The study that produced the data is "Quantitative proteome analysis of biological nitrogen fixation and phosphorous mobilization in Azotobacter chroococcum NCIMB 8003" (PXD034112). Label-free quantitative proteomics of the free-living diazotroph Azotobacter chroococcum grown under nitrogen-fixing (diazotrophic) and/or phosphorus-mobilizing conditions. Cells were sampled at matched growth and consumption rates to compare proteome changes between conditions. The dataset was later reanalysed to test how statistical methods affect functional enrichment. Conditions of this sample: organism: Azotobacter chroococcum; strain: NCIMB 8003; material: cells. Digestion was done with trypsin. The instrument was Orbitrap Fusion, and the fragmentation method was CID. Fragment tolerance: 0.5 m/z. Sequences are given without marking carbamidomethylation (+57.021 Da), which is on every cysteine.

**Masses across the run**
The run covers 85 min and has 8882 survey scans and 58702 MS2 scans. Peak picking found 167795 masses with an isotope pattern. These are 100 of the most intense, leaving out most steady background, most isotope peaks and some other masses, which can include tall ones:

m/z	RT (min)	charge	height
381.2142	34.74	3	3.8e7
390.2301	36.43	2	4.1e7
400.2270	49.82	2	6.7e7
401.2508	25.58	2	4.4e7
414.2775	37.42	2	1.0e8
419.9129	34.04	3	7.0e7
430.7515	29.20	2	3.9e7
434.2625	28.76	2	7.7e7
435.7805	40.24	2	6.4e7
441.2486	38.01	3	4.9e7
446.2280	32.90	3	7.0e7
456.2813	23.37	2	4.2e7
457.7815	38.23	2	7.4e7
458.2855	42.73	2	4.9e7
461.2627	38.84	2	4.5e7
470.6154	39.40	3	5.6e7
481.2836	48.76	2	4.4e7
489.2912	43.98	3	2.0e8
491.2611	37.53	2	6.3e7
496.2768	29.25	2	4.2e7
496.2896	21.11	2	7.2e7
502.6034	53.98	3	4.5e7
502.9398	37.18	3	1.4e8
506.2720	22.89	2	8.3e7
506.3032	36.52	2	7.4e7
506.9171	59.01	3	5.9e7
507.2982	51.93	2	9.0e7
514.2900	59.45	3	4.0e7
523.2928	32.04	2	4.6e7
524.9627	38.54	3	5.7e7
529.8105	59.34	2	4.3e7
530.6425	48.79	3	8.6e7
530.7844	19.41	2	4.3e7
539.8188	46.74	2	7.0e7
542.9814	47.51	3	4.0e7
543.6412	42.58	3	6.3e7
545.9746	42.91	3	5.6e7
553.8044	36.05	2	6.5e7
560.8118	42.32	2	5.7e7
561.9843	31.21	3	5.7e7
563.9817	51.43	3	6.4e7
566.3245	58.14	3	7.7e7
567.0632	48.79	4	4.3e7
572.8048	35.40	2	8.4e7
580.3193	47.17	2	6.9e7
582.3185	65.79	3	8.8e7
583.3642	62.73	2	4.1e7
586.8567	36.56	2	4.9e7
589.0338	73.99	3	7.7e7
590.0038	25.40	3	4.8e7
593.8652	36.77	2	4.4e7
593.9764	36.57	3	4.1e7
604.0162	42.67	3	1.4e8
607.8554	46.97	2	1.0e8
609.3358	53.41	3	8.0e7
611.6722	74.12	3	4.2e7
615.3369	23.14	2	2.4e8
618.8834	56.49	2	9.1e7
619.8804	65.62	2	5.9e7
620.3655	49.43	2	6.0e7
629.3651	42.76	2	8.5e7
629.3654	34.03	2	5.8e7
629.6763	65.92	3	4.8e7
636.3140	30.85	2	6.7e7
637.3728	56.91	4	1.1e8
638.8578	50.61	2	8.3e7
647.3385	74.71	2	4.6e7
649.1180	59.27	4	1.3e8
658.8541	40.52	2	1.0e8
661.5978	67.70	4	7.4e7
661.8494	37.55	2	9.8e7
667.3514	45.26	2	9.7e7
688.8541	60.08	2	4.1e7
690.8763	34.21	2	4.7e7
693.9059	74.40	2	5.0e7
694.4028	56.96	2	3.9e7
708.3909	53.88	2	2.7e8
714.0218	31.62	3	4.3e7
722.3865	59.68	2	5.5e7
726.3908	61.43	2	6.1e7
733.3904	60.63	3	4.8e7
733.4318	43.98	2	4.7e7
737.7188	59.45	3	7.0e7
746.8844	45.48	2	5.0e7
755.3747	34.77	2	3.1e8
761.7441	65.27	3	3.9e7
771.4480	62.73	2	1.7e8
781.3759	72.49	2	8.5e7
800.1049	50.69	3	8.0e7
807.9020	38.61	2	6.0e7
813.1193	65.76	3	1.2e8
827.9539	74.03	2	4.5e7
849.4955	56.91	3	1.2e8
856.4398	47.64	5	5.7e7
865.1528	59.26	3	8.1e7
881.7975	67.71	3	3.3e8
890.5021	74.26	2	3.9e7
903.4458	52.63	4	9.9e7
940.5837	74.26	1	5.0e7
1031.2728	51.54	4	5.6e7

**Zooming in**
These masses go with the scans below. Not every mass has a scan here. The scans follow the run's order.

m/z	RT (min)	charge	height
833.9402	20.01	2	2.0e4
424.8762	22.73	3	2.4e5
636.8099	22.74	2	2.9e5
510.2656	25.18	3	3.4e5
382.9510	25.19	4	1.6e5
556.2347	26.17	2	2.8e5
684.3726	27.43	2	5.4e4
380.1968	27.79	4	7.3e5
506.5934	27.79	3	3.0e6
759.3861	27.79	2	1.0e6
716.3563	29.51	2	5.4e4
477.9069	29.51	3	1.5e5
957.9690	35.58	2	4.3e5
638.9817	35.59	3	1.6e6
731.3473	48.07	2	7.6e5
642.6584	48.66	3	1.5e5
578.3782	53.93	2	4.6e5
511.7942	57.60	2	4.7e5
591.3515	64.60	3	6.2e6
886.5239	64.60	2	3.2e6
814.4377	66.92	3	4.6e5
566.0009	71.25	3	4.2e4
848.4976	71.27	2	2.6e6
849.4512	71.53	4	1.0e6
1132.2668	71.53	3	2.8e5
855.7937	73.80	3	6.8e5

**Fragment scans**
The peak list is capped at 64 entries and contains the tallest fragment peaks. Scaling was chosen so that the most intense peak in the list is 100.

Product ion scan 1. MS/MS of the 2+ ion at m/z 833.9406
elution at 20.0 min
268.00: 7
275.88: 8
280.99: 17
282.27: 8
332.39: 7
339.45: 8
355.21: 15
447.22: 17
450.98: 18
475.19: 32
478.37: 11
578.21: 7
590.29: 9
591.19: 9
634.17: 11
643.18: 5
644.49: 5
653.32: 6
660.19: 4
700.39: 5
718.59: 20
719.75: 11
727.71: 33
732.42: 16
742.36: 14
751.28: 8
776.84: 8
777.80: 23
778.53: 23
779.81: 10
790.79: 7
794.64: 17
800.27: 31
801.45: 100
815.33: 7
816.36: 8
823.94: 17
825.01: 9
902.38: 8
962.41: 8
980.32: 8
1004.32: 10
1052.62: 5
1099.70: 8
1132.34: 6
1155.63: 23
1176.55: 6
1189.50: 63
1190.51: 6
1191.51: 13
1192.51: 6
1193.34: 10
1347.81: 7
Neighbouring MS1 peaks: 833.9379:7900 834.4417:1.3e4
Interpreted peaks:
- b3-H2O, 332.39
- y4, 475.19
- b4, 478.37
- y5, 590.29
- y13++, 727.71
- y14++, 777.80
- b9, 962.41
- y9, 1004.32
- y10, 1132.34
- y11, 1189.50
- y11 isotope, 1190.51
Proposed peptides:
  LVHKGQAEVDDTQAR, 0.98

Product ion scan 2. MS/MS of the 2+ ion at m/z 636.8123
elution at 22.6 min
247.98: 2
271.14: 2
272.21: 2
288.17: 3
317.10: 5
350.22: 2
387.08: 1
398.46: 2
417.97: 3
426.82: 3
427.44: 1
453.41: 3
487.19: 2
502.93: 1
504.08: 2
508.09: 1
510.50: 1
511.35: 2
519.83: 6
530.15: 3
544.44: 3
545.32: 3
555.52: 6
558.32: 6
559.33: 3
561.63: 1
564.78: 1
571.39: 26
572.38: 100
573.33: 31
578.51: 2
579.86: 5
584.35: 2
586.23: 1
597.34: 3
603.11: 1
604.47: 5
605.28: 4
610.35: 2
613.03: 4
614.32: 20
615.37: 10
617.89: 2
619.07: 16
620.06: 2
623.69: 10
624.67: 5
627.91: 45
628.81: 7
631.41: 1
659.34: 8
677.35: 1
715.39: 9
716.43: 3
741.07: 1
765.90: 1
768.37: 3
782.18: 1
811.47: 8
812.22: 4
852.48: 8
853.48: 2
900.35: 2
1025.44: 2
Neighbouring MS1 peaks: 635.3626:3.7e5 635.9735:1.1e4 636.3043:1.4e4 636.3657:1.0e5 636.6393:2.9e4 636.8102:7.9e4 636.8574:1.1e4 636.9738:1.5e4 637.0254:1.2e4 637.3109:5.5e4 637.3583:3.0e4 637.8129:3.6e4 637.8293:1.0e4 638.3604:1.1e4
Interpreted peaks:
- y3, 317.10
- b3, 350.22
- y8++, 426.82
- y10++, 519.83
- b5, 558.32
- b5 isotope, 559.33
- y6-NH3, 597.34
- y6, 614.32
- y6 isotope, 615.37
- parent-H2O++, 627.91
- b6, 659.34
- y7, 715.39
- y7 isotope, 716.43
- y8, 852.48
- y8 isotope, 853.48
Proposed peptides:
  YADAHTPAEAAR, 0.99

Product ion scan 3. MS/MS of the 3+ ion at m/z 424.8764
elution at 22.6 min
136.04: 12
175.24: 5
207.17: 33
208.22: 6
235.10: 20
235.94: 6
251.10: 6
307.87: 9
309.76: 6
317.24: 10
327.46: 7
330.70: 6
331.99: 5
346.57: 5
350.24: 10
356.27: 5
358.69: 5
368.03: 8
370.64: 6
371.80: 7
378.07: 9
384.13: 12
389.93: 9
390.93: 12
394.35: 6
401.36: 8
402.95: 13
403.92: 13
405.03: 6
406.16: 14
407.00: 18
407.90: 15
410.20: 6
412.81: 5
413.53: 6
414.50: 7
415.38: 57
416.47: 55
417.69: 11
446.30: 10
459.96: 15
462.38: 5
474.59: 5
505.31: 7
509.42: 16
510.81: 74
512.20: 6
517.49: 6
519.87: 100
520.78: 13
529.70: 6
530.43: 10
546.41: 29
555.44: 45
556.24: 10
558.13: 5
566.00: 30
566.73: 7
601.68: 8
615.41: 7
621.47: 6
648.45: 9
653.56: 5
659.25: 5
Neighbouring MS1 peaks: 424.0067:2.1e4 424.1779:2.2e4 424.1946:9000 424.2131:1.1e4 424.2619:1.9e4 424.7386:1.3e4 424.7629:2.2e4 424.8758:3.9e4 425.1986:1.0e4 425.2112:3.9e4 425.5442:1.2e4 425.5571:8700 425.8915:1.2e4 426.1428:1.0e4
Same neutral mass as scan 2, in a different charge state and at about the same time. Shared peaks include that scan's b3, b5, b6, y3 and y10++.
Interpreted peaks:
- immonium Y, 136.04
- y1, 175.24
- a2, 207.17
- b2, 235.10
- y6++, 307.87
- y3, 317.24
- b3, 350.24
- y4, 446.30
- y9++, 462.38
- y10-H2O++, 510.81
- y10++, 519.87
- y11++, 555.44
- b5, 558.13
- b6, 659.25
Proposed peptides:
  YADAHTPAEAAR, 0.99

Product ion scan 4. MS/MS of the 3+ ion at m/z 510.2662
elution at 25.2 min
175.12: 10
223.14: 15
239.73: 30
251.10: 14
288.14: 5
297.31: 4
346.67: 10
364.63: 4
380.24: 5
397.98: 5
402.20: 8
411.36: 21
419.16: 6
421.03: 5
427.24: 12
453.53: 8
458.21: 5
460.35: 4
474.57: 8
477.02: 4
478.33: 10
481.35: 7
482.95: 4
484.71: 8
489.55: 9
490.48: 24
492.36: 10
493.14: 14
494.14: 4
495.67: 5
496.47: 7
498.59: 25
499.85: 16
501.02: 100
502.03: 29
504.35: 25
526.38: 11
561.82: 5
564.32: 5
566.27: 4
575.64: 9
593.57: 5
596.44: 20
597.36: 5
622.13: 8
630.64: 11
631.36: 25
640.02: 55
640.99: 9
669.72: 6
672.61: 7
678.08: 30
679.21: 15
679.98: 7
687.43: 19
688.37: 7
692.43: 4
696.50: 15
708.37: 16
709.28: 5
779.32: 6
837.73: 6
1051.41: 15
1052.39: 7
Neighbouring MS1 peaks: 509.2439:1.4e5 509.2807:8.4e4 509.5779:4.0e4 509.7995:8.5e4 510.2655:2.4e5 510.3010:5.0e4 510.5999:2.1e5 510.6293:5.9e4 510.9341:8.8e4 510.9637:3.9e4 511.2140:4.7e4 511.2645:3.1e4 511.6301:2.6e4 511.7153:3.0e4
Interpreted peaks:
- y1, 175.12
- a2, 223.14
- y3++, 239.73
- b2, 251.10
- b3, 380.24
- y6-H2O++, 402.20
- y6++, 411.36
- y10+++, 427.24
- y3, 478.33
- parent-H2O+++, 504.35
- b9++, 526.38
- y9++, 575.64
- y10++, 640.02
- b11++, 678.08
- y11-H2O++, 687.43
- y5, 692.43
- y11++, 696.50
- b6, 708.37
- b6 isotope, 709.28
- b9, 1051.41
- b9 isotope, 1052.39
Proposed peptides:
  HIEGRDEVDFRR, 0.99

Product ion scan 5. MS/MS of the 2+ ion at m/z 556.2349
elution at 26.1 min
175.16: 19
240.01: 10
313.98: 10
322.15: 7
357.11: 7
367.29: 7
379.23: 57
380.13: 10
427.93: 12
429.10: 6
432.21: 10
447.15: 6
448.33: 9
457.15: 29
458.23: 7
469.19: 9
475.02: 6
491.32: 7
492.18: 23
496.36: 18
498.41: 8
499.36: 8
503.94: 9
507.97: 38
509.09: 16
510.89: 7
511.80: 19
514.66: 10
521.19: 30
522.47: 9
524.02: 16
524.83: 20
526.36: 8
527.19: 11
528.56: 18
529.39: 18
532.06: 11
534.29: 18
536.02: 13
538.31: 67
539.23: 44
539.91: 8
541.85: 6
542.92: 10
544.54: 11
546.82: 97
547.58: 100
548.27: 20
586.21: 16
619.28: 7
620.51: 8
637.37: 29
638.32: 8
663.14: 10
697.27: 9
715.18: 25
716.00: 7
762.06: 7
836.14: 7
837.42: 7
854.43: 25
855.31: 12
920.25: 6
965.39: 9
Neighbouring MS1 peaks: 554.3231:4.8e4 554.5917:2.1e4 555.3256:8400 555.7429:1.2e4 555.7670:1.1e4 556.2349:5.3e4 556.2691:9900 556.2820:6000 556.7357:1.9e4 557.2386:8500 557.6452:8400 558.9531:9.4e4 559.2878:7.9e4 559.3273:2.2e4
Interpreted peaks:
- y1, 175.16
- y2, 322.15
- y3, 379.23
- y3 isotope, 380.13
- y7++, 427.93
- a4, 447.15
- b4-H2O, 457.15
- y4-NH3, 491.32
- parent-H2O++, 547.58
- b5-H2O, 586.21
- y5-H2O, 619.28
- y5, 637.37
- y5 isotope, 638.32
- b6-H2O, 715.18
- b6-H2O isotope, 716.00
- y7-NH3, 837.42
- y7, 854.43
- y7 isotope, 855.31
- b8-NH3, 920.25
- y8-NH3, 965.39
Proposed peptides:
  EQGCEEGFR, 0.99

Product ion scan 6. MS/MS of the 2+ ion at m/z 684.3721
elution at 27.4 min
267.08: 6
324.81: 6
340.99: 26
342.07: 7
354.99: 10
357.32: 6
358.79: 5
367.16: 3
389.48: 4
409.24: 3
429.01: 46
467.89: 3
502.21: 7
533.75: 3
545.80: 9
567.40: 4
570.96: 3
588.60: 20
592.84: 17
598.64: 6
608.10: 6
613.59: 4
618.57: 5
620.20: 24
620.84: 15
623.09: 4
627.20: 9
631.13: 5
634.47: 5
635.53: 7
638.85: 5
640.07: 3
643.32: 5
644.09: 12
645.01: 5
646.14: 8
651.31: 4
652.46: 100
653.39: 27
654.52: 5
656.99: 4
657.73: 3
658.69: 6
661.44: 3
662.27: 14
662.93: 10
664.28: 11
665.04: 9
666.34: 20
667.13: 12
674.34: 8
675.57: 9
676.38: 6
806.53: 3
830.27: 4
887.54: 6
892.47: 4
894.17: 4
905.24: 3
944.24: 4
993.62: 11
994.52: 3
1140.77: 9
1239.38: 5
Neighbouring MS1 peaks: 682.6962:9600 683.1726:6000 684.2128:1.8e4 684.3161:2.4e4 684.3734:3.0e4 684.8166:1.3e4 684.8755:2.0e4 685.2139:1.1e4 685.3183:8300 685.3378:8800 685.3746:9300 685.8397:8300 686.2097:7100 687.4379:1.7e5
Interpreted peaks:
- b3-H2O, 357.32
- y4, 502.21
- y10++, 570.96
- y11++, 620.20
- parent-H2O++, 675.57
- y8, 892.47
- y9, 993.62
- y9 isotope, 994.52
- y10, 1140.77
Proposed peptides:
  KVM[Oxidation]TSSSELITR, 0.70
  none of these, 0.30

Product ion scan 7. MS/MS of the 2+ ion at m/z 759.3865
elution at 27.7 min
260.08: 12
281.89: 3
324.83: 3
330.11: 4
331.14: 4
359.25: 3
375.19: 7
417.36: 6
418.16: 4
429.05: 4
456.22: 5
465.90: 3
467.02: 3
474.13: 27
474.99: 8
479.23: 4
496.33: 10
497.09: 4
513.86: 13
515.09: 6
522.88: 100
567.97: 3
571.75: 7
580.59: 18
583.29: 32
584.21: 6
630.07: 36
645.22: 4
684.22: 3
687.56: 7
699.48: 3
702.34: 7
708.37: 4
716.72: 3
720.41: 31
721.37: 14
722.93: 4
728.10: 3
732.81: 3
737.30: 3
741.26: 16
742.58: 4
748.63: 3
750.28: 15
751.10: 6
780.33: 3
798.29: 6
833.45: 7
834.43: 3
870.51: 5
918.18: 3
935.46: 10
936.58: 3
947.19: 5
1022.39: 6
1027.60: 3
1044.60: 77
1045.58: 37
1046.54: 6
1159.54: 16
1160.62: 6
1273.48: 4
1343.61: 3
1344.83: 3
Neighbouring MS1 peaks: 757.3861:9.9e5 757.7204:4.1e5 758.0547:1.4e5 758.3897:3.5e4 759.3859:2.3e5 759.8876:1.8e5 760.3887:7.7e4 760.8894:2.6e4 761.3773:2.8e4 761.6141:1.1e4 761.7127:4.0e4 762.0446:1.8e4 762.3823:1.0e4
Interpreted peaks:
- b3, 260.08
- a4, 331.14
- y7++, 417.36
- b5-H2O, 456.22
- b5, 474.13
- b5 isotope, 474.99
- y4-NH3, 479.23
- y4, 496.33
- y9-H2O++, 513.86
- y9++, 522.88
- y10++ or b11++, 580.59
- y5, 583.29
- y5 isotope, 584.21
- y11++, 630.07
- y12++, 687.56
- y6-H2O, 702.34
- y6, 720.41
- y6 isotope, 721.37
- parent-H2O++, 750.28
- b8-H2O, 780.33
- b8, 798.29
- y7, 833.45
- y7 isotope, 834.43
- b9, 935.46
- b9 isotope, 936.58
- b10, 1022.39
- y9-NH3, 1027.60
- y9, 1044.60
- y9 isotope, 1045.58
- b11 or y10, 1159.54
- b13, 1343.61
Proposed peptides:
  SGDVDPNLHSHLAR, 0.99

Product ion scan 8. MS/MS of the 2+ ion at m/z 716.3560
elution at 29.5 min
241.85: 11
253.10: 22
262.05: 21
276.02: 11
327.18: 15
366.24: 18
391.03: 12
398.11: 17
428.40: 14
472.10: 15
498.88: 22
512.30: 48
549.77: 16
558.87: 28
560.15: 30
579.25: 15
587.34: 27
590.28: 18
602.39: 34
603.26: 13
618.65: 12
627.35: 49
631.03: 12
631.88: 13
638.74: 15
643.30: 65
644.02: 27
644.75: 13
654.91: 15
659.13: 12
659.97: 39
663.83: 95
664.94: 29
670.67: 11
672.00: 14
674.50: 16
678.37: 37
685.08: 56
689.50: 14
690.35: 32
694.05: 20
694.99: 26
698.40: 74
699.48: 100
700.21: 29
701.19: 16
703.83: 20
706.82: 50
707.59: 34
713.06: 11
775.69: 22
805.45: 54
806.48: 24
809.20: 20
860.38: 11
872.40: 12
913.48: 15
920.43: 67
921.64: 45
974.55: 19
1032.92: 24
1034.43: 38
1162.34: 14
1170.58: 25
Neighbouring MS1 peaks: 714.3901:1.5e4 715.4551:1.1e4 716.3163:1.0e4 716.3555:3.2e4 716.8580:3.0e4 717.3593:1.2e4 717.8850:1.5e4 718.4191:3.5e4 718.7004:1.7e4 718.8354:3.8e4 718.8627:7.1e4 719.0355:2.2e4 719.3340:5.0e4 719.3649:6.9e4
Interpreted peaks:
- y2, 262.05
- y4, 512.30
- y9++, 558.87
- b5-NH3, 602.39
- b5-NH3 isotope, 603.26
- y5, 627.35
- b11++, 643.30
- b6, 690.35
- b7, 805.45
- b7 isotope, 806.48
- b8, 920.43
- b10, 1170.58
Proposed peptides:
  TVDRFADDIHDK, 0.85
  none of these, 0.15

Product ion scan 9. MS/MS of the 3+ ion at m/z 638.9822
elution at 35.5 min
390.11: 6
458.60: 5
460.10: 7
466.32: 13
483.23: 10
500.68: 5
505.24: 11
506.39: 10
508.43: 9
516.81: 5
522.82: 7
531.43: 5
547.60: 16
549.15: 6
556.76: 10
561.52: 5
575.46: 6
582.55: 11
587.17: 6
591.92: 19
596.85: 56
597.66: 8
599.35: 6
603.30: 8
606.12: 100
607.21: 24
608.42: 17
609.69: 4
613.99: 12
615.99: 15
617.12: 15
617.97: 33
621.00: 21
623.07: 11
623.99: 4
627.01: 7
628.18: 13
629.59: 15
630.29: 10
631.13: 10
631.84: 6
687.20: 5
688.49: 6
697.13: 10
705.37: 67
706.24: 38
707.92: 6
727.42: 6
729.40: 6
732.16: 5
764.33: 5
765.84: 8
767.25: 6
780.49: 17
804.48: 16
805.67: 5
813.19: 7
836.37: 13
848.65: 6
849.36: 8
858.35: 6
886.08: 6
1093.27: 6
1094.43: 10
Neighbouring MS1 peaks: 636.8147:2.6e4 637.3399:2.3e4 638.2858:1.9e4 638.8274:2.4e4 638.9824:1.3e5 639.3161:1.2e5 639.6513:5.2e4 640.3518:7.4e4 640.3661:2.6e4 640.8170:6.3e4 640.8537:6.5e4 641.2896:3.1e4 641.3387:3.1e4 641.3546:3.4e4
Interpreted peaks:
- y3, 390.11
- b10-H2O++, 483.23
- y4, 505.24
- y9++, 531.43
- b12-H2O++, 596.85
- y5 or b12++, 606.12
- y6, 705.37
- y6 isotope, 706.24
- y13++, 729.40
- y7, 804.48
- y7 isotope, 805.67
- b9-H2O, 836.37
Proposed peptides:
  EAGLSHTSAEQVVTDNEK, 0.99

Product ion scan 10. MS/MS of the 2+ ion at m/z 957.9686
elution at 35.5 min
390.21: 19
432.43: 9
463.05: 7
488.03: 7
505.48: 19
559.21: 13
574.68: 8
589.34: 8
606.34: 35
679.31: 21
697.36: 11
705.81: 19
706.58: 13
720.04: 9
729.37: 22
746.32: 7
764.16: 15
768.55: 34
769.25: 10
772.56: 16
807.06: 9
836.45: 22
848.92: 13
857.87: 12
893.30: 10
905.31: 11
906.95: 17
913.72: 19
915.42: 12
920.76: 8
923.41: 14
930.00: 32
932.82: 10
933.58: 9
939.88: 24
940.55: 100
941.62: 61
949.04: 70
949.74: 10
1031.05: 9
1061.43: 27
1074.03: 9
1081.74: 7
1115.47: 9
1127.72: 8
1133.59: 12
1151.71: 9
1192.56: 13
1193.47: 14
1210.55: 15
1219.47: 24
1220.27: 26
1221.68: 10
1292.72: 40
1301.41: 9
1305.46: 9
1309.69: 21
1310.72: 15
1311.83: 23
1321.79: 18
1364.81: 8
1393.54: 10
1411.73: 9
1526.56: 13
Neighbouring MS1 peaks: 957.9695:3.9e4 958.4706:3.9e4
The same neutral mass as scan 9, at another charge and at about the same time. Recurring here: that scan's y3, y4 and y13++.
Interpreted peaks:
- y3, 390.21
- y4-NH3, 488.03
- y4, 505.48
- y5-NH3, 589.34
- y5, 606.34
- y13++, 729.37
- b9-H2O, 836.45
- y16++, 857.87
- y8-NH3, 915.42
- parent-H2O++, 949.04
- y9, 1061.43
- y10-NH3, 1115.47
- b12-H2O, 1192.56
- b12-NH3, 1193.47
- b12, 1210.55
- y11, 1219.47
- b13-NH3, 1292.72
- b13, 1309.69
- b13 isotope, 1310.72
Proposed peptides:
  EAGLSHTSAEQVVTDNEK, 0.99

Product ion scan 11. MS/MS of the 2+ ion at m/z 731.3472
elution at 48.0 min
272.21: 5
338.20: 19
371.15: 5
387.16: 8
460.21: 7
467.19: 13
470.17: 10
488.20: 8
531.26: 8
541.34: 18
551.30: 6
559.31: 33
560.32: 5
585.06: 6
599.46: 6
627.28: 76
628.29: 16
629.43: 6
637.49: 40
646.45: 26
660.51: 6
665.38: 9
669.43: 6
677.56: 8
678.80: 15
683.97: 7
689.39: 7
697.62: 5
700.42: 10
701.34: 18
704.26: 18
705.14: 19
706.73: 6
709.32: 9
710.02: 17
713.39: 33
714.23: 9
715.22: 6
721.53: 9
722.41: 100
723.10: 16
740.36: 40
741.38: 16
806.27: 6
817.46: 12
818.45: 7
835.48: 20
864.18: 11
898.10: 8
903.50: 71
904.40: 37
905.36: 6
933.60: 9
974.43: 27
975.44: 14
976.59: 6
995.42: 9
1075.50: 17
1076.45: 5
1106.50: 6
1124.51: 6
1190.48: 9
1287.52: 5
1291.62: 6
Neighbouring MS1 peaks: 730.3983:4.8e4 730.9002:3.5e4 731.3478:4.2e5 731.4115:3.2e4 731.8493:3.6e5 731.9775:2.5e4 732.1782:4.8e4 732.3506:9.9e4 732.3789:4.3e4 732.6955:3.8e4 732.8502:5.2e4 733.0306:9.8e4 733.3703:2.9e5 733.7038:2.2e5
Interpreted peaks:
- b3, 272.21
- y2, 338.20
- b4, 387.16
- a5, 460.21
- y3, 467.19
- b5-H2O, 470.17
- b5, 488.20
- a6, 531.26
- b6-H2O, 541.34
- b6, 559.31
- b6 isotope, 560.32
- y4, 627.28
- y4 isotope, 628.29
- y10-H2O++, 637.49
- y10++, 646.45
- b7-H2O, 704.26
- y5, 740.36
- y5 isotope, 741.38
- b8-H2O, 817.46
- b8, 835.48
- y6, 903.50
- y6 isotope, 904.40
- y7, 974.43
- y7 isotope, 975.44
- b9, 995.42
- y8, 1075.50
- y8 isotope, 1076.45
- b10-H2O, 1106.50
- b10, 1124.51
- y9, 1190.48
- b11, 1287.52
- y10, 1291.62
Proposed peptides:
  VATDTAYLCEYR, 0.99

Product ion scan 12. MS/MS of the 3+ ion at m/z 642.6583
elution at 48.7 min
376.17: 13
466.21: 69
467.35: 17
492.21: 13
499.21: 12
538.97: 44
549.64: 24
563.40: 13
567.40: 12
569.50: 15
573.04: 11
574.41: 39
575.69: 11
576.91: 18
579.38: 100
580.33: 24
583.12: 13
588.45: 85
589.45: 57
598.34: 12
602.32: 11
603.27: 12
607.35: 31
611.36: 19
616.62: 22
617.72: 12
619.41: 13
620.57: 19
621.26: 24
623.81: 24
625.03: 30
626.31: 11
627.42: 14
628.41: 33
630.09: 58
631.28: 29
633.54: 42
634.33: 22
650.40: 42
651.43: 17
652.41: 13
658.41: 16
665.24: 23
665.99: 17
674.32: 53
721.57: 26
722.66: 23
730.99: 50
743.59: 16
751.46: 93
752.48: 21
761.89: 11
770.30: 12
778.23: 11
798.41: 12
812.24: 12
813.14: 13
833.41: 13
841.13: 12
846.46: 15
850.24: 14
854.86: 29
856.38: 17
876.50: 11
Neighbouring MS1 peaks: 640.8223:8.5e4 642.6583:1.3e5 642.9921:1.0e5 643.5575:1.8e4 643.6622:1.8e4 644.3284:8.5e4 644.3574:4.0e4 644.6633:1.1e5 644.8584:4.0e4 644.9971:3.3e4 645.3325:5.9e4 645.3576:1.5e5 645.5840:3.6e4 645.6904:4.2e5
Interpreted peaks:
- y3, 466.21
- y3 isotope, 467.35
- b10++, 538.97
- y4, 579.38
- y4 isotope, 580.33
- b11++, 588.45
- y10++, 598.34
- y5, 650.40
- y5 isotope, 651.43
- b13++, 674.32
- b14++, 730.99
- y6, 751.46
- y6 isotope, 752.48
- y7-NH3, 833.41
- b8, 846.46
- b16++, 876.50
Proposed peptides:
  AFGRTPTDDDVTAIYQR, 0.99

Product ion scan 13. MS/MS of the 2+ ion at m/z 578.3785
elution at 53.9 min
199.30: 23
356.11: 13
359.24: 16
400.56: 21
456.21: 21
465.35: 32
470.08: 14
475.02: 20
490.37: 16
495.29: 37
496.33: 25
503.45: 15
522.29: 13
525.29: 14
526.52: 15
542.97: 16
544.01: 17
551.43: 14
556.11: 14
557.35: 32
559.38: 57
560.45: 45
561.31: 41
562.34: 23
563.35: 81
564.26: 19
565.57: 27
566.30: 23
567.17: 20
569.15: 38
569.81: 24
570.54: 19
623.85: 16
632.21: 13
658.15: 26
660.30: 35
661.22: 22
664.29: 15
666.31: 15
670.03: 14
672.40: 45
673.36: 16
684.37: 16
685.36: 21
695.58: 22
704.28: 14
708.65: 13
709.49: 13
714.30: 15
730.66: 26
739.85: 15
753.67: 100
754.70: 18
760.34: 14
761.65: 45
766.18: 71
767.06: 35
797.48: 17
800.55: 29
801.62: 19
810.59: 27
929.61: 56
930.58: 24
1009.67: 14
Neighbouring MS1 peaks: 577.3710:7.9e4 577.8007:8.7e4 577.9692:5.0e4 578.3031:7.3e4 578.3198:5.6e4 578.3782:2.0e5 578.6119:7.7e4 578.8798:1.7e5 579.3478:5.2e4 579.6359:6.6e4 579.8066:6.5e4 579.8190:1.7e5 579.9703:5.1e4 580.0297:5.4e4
Interpreted peaks:
- a2, 199.30
- b3, 356.11
- y3, 359.24
- y8++, 465.35
- y5, 559.38
- parent-H2O++, 569.15
- y6, 672.40
- y6 isotope, 673.36
- b7, 797.48
- y7, 800.55
- y7 isotope, 801.62
- y8, 929.61
- y8 isotope, 930.58
- b9, 1009.67
Proposed peptides:
  LIEKIAELVK, 0.99

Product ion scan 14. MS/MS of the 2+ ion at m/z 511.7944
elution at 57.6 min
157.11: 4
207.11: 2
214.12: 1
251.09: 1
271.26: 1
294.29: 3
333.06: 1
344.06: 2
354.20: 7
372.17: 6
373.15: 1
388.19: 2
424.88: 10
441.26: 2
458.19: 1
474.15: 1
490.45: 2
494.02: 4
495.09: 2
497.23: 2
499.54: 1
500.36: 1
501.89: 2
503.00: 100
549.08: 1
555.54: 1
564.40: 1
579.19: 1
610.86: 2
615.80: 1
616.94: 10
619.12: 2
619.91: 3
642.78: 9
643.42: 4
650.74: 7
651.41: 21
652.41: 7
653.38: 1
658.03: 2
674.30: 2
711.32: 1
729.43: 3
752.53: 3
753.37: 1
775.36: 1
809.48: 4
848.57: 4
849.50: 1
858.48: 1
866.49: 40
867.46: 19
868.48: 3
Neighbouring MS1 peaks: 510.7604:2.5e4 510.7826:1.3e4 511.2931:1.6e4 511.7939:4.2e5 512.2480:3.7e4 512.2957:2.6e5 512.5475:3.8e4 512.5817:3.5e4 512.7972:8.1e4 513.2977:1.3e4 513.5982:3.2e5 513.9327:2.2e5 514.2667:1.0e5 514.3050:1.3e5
Interpreted peaks:
- b2, 157.11
- y2, 294.29
- b5-H2O, 354.20
- b5, 372.17
- b5 isotope, 373.15
- y8-H2O++, 424.88
- parent-H2O++, 503.00
- y5, 651.41
- y5 isotope, 652.41
- b8, 729.43
- y6, 752.53
- y6 isotope, 753.37
- y7, 809.48
- y8, 866.49
- y8 isotope, 867.46
Proposed peptides:
  GVGGTPLFFK, 0.99

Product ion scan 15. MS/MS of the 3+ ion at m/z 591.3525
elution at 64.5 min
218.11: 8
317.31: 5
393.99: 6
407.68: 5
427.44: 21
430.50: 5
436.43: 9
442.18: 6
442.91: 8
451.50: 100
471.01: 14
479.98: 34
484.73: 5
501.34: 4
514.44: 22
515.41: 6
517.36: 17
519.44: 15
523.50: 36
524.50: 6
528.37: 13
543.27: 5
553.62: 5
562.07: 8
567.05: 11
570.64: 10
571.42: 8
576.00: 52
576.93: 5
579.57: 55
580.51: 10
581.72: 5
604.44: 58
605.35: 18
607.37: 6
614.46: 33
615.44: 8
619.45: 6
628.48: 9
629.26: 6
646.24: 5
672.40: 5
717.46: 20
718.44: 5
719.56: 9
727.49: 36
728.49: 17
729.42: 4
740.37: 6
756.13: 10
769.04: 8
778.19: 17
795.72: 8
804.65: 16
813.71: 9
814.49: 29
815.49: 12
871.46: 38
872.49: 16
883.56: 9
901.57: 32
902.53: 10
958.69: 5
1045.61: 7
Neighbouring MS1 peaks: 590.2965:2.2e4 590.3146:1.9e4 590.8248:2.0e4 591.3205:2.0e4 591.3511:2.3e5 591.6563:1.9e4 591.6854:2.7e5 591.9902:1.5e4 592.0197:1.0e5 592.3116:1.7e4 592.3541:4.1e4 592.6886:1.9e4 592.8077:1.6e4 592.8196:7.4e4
Interpreted peaks:
- y2, 218.11
- y3, 317.31
- b9-H2O++, 427.44
- b9++, 436.43
- y9++, 451.50
- y10-H2O++, 471.01
- y10++, 479.98
- b10++, 484.73
- b5, 501.34
- y11-H2O++, 514.44
- y5, 517.36
- b11-H2O++, 519.44
- y11++, 523.50
- b11++, 528.37
- b12-H2O++, 576.00
- y12++, 579.57
- y6, 604.44
- y6 isotope, 605.35
- b6, 614.46
- b6 isotope, 615.44
- b13-H2O++, 619.45
- b13++, 628.48
- y7, 717.46
- y7 isotope, 718.44
- b15-H2O++, 719.56
- b7, 727.49
- b16-H2O++, 769.04
- b16++, 778.19
- y8 or b17-H2O++, 804.65
- b17++ or y17-H2O++, 813.71
- b8, 814.49
- b8 isotope, 815.49
- b9, 871.46
- b9 isotope, 872.49
- y9-H2O, 883.56
- y9, 901.57
- y9 isotope, 902.53
- y10, 958.69
- y11, 1045.61
Proposed peptides:
  KLDGSLLSGPSLSSLVAK, 0.99

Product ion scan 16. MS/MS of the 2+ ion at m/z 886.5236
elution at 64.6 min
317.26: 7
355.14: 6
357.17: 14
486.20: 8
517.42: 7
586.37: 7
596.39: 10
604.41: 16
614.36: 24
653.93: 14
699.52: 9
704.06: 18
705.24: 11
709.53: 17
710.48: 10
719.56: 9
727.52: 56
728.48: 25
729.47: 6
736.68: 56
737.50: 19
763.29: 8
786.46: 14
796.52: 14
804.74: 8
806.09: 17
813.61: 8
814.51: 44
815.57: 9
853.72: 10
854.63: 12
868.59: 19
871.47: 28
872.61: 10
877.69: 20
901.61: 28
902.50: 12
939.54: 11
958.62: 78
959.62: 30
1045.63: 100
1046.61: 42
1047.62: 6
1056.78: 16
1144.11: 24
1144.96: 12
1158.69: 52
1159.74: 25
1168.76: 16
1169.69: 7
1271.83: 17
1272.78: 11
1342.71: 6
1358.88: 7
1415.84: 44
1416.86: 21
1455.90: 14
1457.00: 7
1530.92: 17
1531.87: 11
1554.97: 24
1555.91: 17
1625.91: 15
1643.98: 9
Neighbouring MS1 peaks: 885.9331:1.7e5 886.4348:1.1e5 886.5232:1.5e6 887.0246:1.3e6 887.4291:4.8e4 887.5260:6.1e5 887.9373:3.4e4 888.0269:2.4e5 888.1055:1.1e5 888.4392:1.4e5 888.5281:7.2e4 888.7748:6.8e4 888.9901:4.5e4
The same neutral mass as scan 15, in a different charge state and at about the same time. The peaks in common include scan 15's b8, b9, y3, y5, y6, y9, y10 and y11.
Interpreted peaks:
- y3, 317.26
- b3, 357.17
- y5, 517.42
- b6-H2O, 596.39
- y6, 604.41
- b6, 614.36
- a7 or y7-H2O, 699.52
- b7-H2O, 709.53
- b7, 727.52
- b7 isotope, 728.48
- a8 or y8-H2O, 786.46
- b8-H2O, 796.52
- b8, 814.51
- b8 isotope, 815.57
- b9, 871.47
- b9 isotope, 872.61
- parent-H2O++, 877.69
- y9, 901.61
- y9 isotope, 902.50
- y10, 958.62
- y10 isotope, 959.62
- y11, 1045.63
- y11 isotope, 1046.61
- y12, 1158.69
- y12 isotope, 1159.74
- b12, 1168.76
- b12 isotope, 1169.69
- y13, 1271.83
- y13 isotope, 1272.78
- b14, 1342.71
- y14, 1358.88
- y15, 1415.84
- y15 isotope, 1416.86
- b15, 1455.90
- b15 isotope, 1457.00
- y16, 1530.92
- y16 isotope, 1531.87
- b16, 1554.97
- b16 isotope, 1555.91
- b17, 1625.91
- y17, 1643.98
Proposed peptides:
  KLDGSLLSGPSLSSLVAK, 0.99

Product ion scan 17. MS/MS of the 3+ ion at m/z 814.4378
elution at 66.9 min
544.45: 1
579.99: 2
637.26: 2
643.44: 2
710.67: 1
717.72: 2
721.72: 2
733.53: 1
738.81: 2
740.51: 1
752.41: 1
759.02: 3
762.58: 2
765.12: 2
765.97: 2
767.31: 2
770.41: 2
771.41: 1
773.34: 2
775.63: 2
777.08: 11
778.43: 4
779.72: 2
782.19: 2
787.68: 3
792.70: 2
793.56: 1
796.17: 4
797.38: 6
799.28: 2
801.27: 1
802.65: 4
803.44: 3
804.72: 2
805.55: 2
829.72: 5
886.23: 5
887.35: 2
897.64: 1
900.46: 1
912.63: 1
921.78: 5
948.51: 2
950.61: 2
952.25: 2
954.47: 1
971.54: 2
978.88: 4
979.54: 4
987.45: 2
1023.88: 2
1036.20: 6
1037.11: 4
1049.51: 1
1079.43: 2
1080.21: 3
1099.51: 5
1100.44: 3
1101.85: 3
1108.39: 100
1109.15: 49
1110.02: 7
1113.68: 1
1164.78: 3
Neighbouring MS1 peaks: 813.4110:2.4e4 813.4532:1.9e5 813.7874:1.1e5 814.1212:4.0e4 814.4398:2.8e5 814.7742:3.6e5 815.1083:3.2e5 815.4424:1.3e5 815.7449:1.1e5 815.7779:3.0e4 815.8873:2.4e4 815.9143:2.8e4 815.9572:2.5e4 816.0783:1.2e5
Interpreted peaks:
- y23+++, 777.08
- y16++, 829.72
- y17++, 886.23
- y18++, 921.78
- y20++, 1036.20
- b10, 1099.51
- b10 isotope, 1100.44
- y22++, 1108.39
- y23++, 1164.78
Proposed peptides:
  LIGSDNAIEWIAAGKENGAAEALK, 0.99

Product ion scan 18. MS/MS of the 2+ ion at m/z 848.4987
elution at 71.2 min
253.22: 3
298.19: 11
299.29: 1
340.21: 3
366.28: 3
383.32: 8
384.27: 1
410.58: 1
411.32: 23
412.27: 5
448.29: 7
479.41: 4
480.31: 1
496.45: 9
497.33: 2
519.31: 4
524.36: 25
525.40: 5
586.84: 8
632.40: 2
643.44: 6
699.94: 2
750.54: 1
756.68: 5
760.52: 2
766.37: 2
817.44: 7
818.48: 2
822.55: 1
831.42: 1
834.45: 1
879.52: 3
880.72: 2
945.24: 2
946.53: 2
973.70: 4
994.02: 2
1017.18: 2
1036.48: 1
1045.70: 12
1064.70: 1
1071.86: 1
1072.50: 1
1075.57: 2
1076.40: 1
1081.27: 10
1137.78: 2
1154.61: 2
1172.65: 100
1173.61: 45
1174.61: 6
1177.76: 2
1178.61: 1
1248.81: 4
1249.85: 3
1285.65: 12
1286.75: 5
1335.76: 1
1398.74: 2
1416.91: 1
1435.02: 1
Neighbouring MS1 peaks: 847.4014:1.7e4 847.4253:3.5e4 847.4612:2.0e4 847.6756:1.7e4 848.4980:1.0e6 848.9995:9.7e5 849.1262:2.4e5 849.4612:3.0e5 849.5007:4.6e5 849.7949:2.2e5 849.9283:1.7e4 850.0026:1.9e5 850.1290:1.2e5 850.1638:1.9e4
Interpreted peaks:
- b3, 298.19
- a4, 383.32
- b4, 411.32
- b4 isotope, 412.27
- y4, 448.29
- a5, 496.45
- y5, 519.31
- b5, 524.36
- b5 isotope, 525.40
- y11++, 586.84
- y6, 632.40
- y12++, 643.44
- y14++, 756.68
- y8, 817.44
- y8 isotope, 818.48
- b8, 879.52
- b8 isotope, 880.72
- y9, 946.53
- y11, 1172.65
- y11 isotope, 1173.61
- b12, 1248.81
- b12 isotope, 1249.85
- y12, 1285.65
- y12 isotope, 1286.75
- b13, 1335.76
Proposed peptides:
  IALLLPEEGQLASVSR, 0.99

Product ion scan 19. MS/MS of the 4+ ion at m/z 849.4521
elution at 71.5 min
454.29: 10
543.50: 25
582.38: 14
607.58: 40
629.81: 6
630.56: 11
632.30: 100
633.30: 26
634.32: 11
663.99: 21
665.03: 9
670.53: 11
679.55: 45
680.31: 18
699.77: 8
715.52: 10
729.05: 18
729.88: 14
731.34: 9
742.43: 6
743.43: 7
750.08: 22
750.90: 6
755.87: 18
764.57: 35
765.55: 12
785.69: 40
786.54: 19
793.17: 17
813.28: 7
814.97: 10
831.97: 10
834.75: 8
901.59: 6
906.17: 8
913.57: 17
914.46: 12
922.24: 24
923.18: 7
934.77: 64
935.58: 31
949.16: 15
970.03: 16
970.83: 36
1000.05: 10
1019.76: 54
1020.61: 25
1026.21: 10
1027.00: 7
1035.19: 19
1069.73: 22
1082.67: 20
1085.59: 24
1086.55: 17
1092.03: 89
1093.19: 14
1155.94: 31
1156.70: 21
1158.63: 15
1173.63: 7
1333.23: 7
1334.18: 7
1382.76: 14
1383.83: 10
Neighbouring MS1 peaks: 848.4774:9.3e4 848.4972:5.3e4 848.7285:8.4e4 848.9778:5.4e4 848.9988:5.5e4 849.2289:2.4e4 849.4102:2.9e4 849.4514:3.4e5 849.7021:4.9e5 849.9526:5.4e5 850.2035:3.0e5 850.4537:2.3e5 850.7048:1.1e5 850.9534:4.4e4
Interpreted peaks:
- y11++, 543.50
- y12++, 607.58
- b11++, 629.81
- y6, 632.30
- y6 isotope, 633.30
- y13++, 663.99
- b12++, 679.55
- b13++, 729.05
- y7, 731.34
- b6, 742.43
- y15++ or y23-H2O+++, 750.08
- b14++, 764.57
- y16++, 785.69
- b15++, 793.17
- y9, 901.59
- y18++, 906.17
- b17++, 913.57
- y19++, 934.77
- b18++, 949.16
- y20++, 970.03
- y21++, 1019.76
- b20-H2O++ or b30+++, 1026.21
- b20++, 1035.19
- b21-H2O++, 1082.67
- y11, 1085.59
- y11 isotope, 1086.55
- b21++, 1092.03
- b22++, 1155.94
Proposed peptides:
  TDTHWTPYGAQVVAGQLATAIKPSGLVPESGSR, 0.99

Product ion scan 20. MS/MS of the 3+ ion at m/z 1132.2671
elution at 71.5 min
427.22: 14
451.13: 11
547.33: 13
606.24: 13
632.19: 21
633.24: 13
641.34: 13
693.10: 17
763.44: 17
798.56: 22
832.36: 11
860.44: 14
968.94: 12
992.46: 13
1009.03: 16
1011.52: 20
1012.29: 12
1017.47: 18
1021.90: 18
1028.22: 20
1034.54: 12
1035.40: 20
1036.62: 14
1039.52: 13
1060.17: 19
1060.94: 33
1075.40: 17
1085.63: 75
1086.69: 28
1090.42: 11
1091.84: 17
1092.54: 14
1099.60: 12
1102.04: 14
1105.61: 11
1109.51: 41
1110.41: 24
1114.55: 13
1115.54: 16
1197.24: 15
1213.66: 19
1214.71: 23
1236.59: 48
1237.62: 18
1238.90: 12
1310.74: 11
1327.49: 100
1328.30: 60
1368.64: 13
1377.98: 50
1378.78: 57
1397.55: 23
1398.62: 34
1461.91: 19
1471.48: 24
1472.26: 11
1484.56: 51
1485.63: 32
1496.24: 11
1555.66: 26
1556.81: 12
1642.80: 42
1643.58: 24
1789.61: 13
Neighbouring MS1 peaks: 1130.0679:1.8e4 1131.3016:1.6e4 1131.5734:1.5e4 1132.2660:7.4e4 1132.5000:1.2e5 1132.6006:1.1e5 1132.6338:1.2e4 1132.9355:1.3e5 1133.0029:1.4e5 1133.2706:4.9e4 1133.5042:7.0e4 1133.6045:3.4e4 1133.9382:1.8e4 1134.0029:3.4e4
Same neutral mass as scan 19, in a different charge state and at about the same time. Recurring here: scan 19's b20++, b21++, y6 and y11.
Interpreted peaks:
- y9++, 451.13
- y6, 632.19
- b5, 641.34
- y25+++, 798.56
- b24+++, 832.36
- b20++, 1035.40
- y22-H2O++ or y31+++, 1060.17
- y11, 1085.63
- y11 isotope, 1086.69
- b21++, 1091.84
- y25++, 1197.24
- y12, 1213.66
- y27++, 1327.49
- y28++, 1377.98
- y14, 1397.55
- y29-H2O++, 1461.91
Proposed peptides:
  TDTHWTPYGAQVVAGQLATAIKPSGLVPESGSR, 0.90

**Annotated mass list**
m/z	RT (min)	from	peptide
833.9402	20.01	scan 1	LVHKGQAEVDDTQAR
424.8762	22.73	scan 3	YADAHTPAEAAR
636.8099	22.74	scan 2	YADAHTPAEAAR
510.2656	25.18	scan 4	HIEGRDEVDFRR
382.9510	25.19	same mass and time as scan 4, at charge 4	HIEGRDEVDFRR
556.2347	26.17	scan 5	EQGCEEGFR
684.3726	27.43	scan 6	KVM[Oxidation]TSSSELITR (uncertain)
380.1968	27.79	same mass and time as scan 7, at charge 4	SGDVDPNLHSHLAR
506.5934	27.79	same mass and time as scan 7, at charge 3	SGDVDPNLHSHLAR
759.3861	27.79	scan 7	SGDVDPNLHSHLAR
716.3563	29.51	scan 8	TVDRFADDIHDK
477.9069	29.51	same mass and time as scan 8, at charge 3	TVDRFADDIHDK
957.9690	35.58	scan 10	EAGLSHTSAEQVVTDNEK
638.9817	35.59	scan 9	EAGLSHTSAEQVVTDNEK
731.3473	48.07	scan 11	VATDTAYLCEYR
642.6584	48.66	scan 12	AFGRTPTDDDVTAIYQR
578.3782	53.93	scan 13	LIEKIAELVK
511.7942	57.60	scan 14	GVGGTPLFFK
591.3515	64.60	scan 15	KLDGSLLSGPSLSSLVAK
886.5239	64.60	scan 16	KLDGSLLSGPSLSSLVAK
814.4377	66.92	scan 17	LIGSDNAIEWIAAGKENGAAEALK
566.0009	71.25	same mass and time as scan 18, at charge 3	IALLLPEEGQLASVSR
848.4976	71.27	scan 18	IALLLPEEGQLASVSR
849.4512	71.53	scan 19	TDTHWTPYGAQVVAGQLATAIKPSGLVPESGSR
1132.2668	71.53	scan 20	TDTHWTPYGAQVVAGQLATAIKPSGLVPESGSR
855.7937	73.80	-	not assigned